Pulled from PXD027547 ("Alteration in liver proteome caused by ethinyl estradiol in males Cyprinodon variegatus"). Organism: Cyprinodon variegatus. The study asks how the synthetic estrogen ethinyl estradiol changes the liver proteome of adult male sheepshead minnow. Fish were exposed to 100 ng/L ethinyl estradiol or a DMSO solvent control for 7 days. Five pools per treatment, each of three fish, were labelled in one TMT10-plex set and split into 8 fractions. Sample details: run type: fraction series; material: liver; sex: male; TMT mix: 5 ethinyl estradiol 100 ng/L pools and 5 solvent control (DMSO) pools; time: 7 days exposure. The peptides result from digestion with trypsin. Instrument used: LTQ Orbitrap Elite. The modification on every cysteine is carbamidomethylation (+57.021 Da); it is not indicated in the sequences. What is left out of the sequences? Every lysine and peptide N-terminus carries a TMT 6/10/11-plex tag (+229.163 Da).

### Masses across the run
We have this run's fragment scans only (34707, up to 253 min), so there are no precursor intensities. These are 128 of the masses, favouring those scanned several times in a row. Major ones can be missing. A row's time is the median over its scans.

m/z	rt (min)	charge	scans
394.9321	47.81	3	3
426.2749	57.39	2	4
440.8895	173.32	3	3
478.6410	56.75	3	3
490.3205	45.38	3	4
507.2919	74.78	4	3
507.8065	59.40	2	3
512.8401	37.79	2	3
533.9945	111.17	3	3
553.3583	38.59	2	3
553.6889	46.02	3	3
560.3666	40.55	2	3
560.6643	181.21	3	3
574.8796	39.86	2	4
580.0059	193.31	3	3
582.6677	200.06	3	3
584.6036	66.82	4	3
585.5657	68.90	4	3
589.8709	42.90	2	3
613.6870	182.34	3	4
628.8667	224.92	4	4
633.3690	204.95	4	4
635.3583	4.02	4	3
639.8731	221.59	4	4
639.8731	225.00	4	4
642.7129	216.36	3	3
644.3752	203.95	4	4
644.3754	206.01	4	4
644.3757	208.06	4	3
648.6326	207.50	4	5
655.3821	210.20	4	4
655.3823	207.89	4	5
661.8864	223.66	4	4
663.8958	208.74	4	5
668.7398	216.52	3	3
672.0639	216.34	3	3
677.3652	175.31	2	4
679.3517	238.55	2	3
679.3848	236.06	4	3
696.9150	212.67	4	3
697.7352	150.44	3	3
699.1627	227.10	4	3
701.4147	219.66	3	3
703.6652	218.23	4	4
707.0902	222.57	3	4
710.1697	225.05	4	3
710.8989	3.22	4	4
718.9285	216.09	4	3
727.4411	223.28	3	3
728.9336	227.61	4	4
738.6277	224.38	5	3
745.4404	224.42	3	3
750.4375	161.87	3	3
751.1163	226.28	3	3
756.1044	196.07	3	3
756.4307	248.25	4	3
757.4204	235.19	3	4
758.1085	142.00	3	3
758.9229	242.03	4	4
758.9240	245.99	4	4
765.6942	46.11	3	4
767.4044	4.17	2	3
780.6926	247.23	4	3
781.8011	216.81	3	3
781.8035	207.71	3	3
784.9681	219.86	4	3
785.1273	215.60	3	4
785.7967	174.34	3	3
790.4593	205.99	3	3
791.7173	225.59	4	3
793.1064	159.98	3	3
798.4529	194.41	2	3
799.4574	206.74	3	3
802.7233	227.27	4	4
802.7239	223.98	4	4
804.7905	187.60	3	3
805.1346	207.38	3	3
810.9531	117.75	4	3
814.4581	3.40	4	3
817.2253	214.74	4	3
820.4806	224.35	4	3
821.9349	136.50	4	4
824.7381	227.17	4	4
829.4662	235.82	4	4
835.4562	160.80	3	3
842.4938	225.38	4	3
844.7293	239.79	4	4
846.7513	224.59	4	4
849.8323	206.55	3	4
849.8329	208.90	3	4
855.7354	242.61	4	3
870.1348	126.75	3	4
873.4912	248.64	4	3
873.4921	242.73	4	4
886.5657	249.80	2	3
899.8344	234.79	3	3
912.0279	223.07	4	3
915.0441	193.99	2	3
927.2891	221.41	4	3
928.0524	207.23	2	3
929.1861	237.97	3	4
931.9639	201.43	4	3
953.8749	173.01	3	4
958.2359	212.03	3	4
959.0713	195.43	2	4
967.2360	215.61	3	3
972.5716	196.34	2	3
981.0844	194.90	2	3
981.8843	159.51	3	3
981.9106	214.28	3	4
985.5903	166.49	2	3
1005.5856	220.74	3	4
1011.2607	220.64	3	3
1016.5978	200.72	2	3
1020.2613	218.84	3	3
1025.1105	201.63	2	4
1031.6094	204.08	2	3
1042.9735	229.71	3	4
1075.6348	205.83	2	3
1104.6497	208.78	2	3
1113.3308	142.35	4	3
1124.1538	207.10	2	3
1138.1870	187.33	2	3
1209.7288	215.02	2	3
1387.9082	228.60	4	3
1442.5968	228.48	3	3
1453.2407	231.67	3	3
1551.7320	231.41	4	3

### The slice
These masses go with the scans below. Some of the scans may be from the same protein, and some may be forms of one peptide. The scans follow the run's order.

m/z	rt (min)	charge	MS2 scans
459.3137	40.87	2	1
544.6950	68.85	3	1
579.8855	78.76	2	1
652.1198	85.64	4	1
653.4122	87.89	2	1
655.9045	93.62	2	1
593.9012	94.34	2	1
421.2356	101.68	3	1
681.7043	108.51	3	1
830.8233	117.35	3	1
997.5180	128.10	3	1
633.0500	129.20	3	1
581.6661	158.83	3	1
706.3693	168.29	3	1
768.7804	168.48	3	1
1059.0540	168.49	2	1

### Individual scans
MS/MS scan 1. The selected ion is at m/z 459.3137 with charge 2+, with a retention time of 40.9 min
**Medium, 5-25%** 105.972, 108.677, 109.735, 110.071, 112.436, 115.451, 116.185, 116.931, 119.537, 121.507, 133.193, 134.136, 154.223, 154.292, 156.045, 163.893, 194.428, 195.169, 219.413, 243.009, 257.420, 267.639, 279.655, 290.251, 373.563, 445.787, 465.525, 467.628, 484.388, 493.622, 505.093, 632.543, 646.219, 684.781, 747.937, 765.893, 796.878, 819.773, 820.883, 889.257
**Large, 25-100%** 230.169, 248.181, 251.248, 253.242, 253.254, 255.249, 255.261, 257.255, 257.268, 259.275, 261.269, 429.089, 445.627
Possible sequences: none found

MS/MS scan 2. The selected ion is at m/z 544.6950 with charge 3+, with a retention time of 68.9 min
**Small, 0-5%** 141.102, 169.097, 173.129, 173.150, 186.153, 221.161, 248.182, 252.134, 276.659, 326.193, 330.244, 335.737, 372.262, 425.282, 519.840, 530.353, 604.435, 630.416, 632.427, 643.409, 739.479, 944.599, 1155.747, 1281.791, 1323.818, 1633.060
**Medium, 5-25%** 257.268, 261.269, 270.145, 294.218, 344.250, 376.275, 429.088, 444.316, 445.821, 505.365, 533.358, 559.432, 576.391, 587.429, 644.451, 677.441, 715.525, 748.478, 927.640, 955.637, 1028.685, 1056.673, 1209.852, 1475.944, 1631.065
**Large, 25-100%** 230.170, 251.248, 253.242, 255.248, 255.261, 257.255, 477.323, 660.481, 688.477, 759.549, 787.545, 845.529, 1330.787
Possible sequences:
1) KTVPATVTK | confident, 99%
Peak labels:
  141.102 internal PA-CO
  169.097 internal PA
  230.170 tag ion
  252.134 internal PAT-H2O
  270.145 internal PAT
  294.218 b1(2+)
  335.737 b2-H2O(2+)
  376.275 y1
  477.323 y2
  519.840 b6-H2O(2+)
  559.432 a1
  576.391 y3
  587.429 b1
  660.481 a2
  677.441 y4
  688.477 b2
  748.478 y5
  759.549 a3
  787.545 b3
  845.529 y6
  927.640 a5
  944.599 y7
  955.637 b5
  1028.685 a6
  1056.673 b6
  1155.747 b7

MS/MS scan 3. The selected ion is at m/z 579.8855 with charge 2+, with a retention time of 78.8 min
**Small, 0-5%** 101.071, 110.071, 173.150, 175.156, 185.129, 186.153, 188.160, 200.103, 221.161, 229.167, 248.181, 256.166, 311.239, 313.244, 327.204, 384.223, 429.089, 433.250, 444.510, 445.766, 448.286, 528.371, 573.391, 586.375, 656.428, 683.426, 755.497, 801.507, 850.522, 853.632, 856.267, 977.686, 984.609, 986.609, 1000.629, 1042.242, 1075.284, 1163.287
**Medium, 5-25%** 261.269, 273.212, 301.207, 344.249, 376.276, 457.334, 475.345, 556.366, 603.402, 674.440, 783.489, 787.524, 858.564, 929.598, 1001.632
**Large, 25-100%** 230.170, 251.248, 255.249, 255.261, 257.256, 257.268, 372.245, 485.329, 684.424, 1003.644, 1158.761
Possible sequences:
1) AALAQVK | confident, 99%
Peak labels:
  101.071 imm(Q)
  230.170 tag ion
  256.166 internal ALA
  273.212 a1
  301.207 b1
  344.249 a2
  372.245 b2
  376.276 y1
  384.223 internal ALAQ
  457.334 a3
  475.345 y2
  485.329 b3
  528.371 a4
  556.366 b4
  586.375 y3-NH3
  603.402 y3
  656.428 y4-H2O
  674.440 y4
  684.424 b5
  755.497 a6
  783.489 b6
  787.524 y5
  858.564 y6
  1158.761 parent

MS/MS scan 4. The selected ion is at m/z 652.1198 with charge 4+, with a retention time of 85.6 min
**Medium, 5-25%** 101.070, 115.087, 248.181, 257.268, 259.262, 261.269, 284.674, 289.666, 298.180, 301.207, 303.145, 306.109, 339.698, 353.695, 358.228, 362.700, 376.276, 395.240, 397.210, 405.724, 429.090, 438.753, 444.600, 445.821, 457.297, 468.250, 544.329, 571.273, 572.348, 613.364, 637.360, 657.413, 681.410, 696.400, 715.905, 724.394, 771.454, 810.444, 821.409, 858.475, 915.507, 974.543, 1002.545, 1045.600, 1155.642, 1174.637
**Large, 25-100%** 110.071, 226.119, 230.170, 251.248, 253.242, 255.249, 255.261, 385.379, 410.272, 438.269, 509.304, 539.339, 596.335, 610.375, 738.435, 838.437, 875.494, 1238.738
Possible sequences:
1) AHASQNPQIGVVEGLHGAAYK | probable, 90%
Peak labels:
  101.070 imm(Q)
  110.071 imm(H)
  226.119 internal PQ
  230.170 tag ion
  289.666 b4-H2O(2+)
  301.207 b1
  353.695 b5-H2O(2+)
  362.700 b5(2+)
  376.276 y1
  410.272 a2
  438.269 b2
  468.250 b7(2+)
  509.304 b3
  539.339 y2
  596.335 b4
  610.375 y3
  637.360 y10(2+)
  681.410 y4
  696.400 a5
  724.394 b5
  738.435 y5
  810.444 a6
  821.409 b6-NH3
  838.437 b6
  858.475 y6-NH3
  875.494 y6
  1045.600 y8
  1174.637 y9

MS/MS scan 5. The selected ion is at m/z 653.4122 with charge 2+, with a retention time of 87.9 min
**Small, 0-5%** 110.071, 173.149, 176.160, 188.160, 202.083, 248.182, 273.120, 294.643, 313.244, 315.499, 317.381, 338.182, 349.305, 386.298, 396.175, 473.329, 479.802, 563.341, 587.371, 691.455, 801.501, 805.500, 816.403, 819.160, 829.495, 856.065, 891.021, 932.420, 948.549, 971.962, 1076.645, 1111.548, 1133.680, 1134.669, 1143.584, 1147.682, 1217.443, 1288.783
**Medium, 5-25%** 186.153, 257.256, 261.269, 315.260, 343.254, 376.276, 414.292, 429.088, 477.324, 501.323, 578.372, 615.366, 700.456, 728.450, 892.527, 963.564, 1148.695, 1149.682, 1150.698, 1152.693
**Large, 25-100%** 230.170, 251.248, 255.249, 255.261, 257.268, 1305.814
Possible sequences:
1) LASNLTTK | confident, 99%
Peak labels:
  230.170 tag ion
  273.120 internal ASN
  315.260 a1
  343.254 b1
  376.276 y1
  386.298 a2
  414.292 b2
  473.329 a3
  477.324 y2
  501.323 b3
  578.372 y3
  587.371 a4
  615.366 b4
  691.455 y4
  700.456 a5
  728.450 b5
  801.501 a6
  805.500 y5
  829.495 b6
  892.527 y6
  963.564 y7
  1305.814 parent

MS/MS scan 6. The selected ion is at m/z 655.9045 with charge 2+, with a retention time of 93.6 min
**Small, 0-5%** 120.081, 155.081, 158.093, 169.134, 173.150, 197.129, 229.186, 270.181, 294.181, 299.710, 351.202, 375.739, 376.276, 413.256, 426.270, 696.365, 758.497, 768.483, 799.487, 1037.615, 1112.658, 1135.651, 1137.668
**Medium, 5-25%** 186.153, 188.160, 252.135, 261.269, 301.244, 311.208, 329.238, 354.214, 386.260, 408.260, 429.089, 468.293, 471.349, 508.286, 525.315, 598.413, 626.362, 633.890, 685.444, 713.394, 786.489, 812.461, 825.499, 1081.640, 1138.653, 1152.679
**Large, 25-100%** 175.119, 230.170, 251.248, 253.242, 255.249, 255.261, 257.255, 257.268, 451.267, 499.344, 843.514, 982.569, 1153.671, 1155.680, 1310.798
Possible sequences:
1) VGLVSTGPPVR | confident, 99%
Peak labels:
  158.093 y1-NH3
  175.119 y1
  230.170 tag ion
  252.135 internal GPP
  270.181 internal GLV
  294.181 internal PPV
  301.244 a1
  329.238 b1
  351.202 internal GPPV
  354.214 y3-NH3
  386.260 b2
  451.267 y4-NH3
  468.293 y4
  471.349 a3
  499.344 b3
  508.286 y5-NH3
  525.315 y5
  598.413 b4
  626.362 y6
  685.444 b5
  696.365 y7-NH3
  713.394 y7
  758.497 a6
  768.483 b6-H2O
  786.489 b6
  812.461 y8
  825.499 b7-H2O
  843.514 b7
  982.569 y10
  1037.615 b9
  1310.798 parent

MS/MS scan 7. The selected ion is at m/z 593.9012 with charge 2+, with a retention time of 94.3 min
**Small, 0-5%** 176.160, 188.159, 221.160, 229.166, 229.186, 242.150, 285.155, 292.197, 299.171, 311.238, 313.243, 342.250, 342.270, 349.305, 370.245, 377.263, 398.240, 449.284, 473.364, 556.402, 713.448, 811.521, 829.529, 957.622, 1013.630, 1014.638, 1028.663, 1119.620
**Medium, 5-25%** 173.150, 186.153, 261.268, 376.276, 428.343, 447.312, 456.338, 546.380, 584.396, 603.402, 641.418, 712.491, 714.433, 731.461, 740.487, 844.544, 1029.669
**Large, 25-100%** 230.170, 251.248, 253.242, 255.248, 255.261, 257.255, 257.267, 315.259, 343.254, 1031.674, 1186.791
Possible sequences:
1) LIQGVAK | probable, 95%
Peak labels:
  230.170 tag ion
  285.155 internal QGV
  299.171 internal IQG
  315.259 a1
  343.254 b1
  376.276 y1
  398.240 internal IQGV
  428.343 a2
  447.312 y2
  456.338 b2
  546.380 y3
  556.402 a3
  584.396 b3
  603.402 y4
  641.418 b4
  712.491 a5
  714.433 y5-NH3
  731.461 y5
  740.487 b5
  811.521 b6
  844.544 y6
  1186.791 parent

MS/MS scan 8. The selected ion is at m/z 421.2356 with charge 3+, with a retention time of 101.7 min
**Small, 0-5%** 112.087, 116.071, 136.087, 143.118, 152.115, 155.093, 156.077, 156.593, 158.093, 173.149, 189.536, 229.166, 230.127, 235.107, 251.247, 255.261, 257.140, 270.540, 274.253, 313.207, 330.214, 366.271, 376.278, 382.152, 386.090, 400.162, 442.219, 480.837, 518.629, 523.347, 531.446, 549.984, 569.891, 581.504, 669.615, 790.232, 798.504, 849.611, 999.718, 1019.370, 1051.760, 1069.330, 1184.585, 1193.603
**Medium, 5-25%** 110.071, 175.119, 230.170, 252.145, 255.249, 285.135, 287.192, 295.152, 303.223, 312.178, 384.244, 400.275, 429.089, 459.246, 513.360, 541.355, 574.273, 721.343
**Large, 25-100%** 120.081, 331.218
Possible sequences:
1) TPLFDFHR | confident, 99%
Peak labels:
  110.071 imm(H)
  112.087 imm(R-NH3)
  120.081 imm(F)
  156.593 y2(2+)
  158.093 y1-NH3
  175.119 y1
  230.127 y3(2+)
  230.170 tag ion
  257.140 internal FH-CO
  285.135 internal FH
  295.152 y2-NH3
  303.223 a1
  312.178 y2
  331.218 b1
  400.162 internal DFH
  400.275 a2
  442.219 y3-NH3
  459.246 y3
  513.360 a3
  523.347 b3-H2O
  541.355 b3
  574.273 y4
  721.343 y5

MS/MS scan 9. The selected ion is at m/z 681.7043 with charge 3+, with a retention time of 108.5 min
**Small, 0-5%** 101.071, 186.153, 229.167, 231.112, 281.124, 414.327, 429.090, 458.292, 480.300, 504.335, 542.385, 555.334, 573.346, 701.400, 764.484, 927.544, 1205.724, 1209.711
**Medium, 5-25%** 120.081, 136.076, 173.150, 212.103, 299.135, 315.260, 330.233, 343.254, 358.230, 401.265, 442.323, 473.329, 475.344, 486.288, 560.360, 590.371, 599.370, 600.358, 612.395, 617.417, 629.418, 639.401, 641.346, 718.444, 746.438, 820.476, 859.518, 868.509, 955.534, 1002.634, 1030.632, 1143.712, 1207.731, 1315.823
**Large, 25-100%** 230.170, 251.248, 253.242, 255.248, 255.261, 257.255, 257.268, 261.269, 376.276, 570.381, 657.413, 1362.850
Possible sequences: none found

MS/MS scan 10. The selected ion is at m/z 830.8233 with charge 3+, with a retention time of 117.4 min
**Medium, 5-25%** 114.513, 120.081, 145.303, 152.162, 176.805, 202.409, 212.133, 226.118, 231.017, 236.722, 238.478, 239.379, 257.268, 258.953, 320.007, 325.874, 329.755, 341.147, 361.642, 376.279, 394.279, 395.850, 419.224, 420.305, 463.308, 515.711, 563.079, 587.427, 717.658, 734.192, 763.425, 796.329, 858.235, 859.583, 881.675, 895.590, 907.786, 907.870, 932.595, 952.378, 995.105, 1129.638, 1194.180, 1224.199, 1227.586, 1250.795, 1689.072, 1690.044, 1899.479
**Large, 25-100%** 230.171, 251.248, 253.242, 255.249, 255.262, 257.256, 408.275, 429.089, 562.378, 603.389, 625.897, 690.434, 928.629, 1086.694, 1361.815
Possible sequences:
1) KVELTGFQPQDVQVSK | confident, 99%
Peak labels:
  120.081 imm(F)
  230.171 tag ion
  341.147 internal PQD
  376.279 y1
  408.275 b3(2+)
  463.308 y2
  562.378 y3
  587.427 b1
  690.434 y4
  928.629 b4
  1086.694 b6
  1129.638 y8
  1361.815 b8

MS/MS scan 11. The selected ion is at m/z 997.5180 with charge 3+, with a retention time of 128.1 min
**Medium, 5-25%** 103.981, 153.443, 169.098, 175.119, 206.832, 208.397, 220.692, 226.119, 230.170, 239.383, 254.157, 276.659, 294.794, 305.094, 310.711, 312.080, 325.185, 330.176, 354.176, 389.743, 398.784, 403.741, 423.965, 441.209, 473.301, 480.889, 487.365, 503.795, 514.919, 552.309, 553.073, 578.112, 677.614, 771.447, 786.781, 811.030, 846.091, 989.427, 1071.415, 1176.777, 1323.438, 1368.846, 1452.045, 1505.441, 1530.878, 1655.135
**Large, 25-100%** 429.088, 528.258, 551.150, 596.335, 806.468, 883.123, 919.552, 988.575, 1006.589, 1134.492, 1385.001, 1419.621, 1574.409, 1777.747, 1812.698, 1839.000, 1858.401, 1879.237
Possible sequences:
1) QHTPILSPAGQVIGEVTSGCPSPCLR | probable, 90%
Peak labels:
  175.119 y1
  226.119 internal PAG
  230.170 tag ion
  354.176 internal PAGQ
  403.741 b5(2+)
  503.795 b7(2+)
  528.258 y4-NH3
  596.335 b3
  806.468 b5
  919.552 b6
  988.575 b7-H2O
  1006.589 b7
  1134.492 y10
  1419.621 y13
  1839.000 b16-H2O

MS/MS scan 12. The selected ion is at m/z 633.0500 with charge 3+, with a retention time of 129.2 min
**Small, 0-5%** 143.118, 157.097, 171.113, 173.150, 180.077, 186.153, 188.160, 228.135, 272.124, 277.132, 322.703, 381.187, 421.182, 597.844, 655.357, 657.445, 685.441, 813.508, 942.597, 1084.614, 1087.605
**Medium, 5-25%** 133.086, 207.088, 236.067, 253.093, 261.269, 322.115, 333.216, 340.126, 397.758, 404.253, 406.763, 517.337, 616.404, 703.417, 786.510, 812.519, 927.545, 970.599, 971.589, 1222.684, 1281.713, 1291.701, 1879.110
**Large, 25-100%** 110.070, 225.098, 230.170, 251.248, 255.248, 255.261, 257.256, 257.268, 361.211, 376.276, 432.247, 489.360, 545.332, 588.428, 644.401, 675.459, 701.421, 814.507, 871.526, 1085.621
Possible sequences:
1) MALVGLGVDHSVLK | confident, 99%
Peak labels:
  110.070 imm(H)
  143.118 internal GL-CO
  157.097 internal VG
  171.113 internal GL
  207.088 internal HS-H2O
  225.098 internal HS
  228.135 internal GLG
  230.170 tag ion
  253.093 internal DH
  272.124 internal GVD
  322.115 internal DHS-H2O
  333.216 a1
  340.126 internal DHS
  361.211 b1
  376.276 y1
  397.758 y5-H2O(2+)
  404.253 a2
  406.763 y5(2+)
  432.247 b2
  489.360 y2
  517.337 a3
  545.332 b3
  588.428 y3
  616.404 a4
  644.401 b4
  655.357 b11(2+)
  657.445 y4-H2O
  675.459 y4
  701.421 b5
  786.510 a6
  812.519 y5
  814.507 b6
  871.526 b7
  927.545 y6
  942.597 a8
  970.599 b8
  1085.621 b9
  1222.684 b10
  1291.701 b11-H2O

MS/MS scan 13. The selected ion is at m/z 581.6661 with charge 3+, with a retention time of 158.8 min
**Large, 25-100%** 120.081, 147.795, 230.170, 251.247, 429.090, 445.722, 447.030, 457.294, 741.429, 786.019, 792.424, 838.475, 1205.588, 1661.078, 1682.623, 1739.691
Possible sequences:
1) NLMFGLPPVEQLR | probable, 90%
Peak labels:
  120.081 imm(F)
  230.170 tag ion
  457.294 b2
  741.429 y6
  792.424 b5
  838.475 y7

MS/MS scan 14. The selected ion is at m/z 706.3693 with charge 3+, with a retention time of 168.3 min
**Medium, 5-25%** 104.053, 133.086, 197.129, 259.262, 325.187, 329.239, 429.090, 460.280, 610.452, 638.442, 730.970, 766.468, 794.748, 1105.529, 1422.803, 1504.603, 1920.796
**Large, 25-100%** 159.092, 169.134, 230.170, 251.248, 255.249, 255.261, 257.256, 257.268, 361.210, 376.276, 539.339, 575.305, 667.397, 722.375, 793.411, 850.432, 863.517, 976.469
Possible sequences:
1) MVDFAGWSMPVQYK | confident, 99%
Peak labels:
  104.053 imm(M)
  159.092 imm(W)
  169.134 internal PV-CO
  197.129 internal PV
  230.170 tag ion
  325.187 internal PVQ
  361.210 b1
  376.276 y1
  460.280 b2
  539.339 y2
  575.305 b3
  667.397 y3
  722.375 b4
  766.468 y4
  793.411 b5
  850.432 b6
  863.517 y5
  1105.529 b8-H2O

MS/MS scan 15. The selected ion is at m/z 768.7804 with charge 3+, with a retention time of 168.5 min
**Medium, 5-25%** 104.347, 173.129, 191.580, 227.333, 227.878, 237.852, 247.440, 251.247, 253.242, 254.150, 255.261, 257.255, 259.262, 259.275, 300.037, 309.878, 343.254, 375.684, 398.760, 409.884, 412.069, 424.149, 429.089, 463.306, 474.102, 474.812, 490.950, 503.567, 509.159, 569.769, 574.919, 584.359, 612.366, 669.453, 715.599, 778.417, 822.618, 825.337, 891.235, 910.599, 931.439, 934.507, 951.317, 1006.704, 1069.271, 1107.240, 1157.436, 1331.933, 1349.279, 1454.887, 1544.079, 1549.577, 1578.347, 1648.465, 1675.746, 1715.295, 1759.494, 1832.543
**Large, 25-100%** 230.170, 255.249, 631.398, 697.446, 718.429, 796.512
Possible sequences:
1) LPSGLVIASLENYSPASK | probable, 90%
Peak labels:
  230.170 tag ion
  343.254 b1
  463.306 y2
  584.359 b4
  631.398 y4
  669.453 a5
  697.446 b5
  718.429 y5
  796.512 b6

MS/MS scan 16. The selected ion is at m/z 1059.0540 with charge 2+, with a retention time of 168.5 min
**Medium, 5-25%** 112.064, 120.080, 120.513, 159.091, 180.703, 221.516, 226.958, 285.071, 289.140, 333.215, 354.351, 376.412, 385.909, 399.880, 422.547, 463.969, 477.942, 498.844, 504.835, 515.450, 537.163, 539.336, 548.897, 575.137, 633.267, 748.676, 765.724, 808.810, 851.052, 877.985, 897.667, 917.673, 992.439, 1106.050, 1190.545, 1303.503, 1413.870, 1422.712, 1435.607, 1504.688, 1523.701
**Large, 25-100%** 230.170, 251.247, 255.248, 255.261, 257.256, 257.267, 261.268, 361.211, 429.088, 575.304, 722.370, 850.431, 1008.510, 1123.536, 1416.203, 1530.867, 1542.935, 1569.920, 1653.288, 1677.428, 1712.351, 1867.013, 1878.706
Same neutral mass as scan 14, at another charge and at about the same time. The peaks in common include that scan's b1, b3, b4, b6 and y2.
Possible sequences:
1) MVDFAGWSMPVQYK | probable, 90%
Peak labels:
  120.080 imm(F)
  159.091 imm(W)
  230.170 tag ion
  333.215 a1
  361.211 b1
  539.336 y2
  575.304 b3
  722.370 b4
  850.431 b6
  1123.536 b8

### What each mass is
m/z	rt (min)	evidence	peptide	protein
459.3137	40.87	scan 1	unassigned	-
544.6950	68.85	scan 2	KTVPATVTK	Aminomethyltransferase (A0A3Q2CTK3)
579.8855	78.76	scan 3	AALAQVK	Ubiquinol-cytochrome c reductase core protein 2b (A0A3Q2DA38)
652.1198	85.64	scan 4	AHASQNPQIGVVEGLHGAAYK	Ubiquinol-cytochrome c reductase core protein 2b (A0A3Q2DA38)
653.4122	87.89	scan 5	LASNLTTK	Ubiquinol-cytochrome c reductase core protein 2b (A0A3Q2DA38)
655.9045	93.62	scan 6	VGLVSTGPPVR	Aminomethyltransferase (A0A3Q2CTK3)
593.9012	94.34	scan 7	LIQGVAK	Ubiquinol-cytochrome c reductase core protein 2b (A0A3Q2DA38)
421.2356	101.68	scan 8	TPLFDFHR	Aminomethyltransferase (A0A3Q2CTK3)
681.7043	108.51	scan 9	unassigned	-
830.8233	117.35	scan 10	KVELTGFQPQDVQVSK	Ubiquinol-cytochrome c reductase core protein 2b (A0A3Q2DA38)
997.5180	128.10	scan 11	QHTPILSPAGQVIGEVTSGCPSPCLR	Aminomethyltransferase (A0A3Q2CTK3)
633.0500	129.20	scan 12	MALVGLGVDHSVLK	Ubiquinol-cytochrome c reductase core protein 2b (A0A3Q2DA38)
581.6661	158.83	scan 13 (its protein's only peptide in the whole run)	NLMFGLPPVEQLR	Vitamin K-dependent gamma-carboxylase (A0A3Q2DWF2) (rests on one peptide)
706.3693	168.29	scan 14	MVDFAGWSMPVQYK	Aminomethyltransferase (A0A3Q2CTK3)
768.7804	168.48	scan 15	LPSGLVIASLENYSPASK	Ubiquinol-cytochrome c reductase core protein 2b (A0A3Q2DA38)
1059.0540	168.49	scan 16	MVDFAGWSMPVQYK	Aminomethyltransferase (A0A3Q2CTK3)

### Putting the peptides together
- Scans 2, 6, 8, 11, 14 and 16: 5 peptides of Aminomethyltransferase (A0A3Q2CTK3). These scans cover residues 46-53, 59-72, 331-367 and 393-401 of its 412 residues.
- Scans 3, 4, 5, 7, 10, 12 and 15: 7 peptides of Ubiquinol-cytochrome c reductase core protein 2b (A0A3Q2DA38). These scans cover residues 22-55, 80-87, 158-178, 213-226, 304-310 and 348-354 of its 448 residues.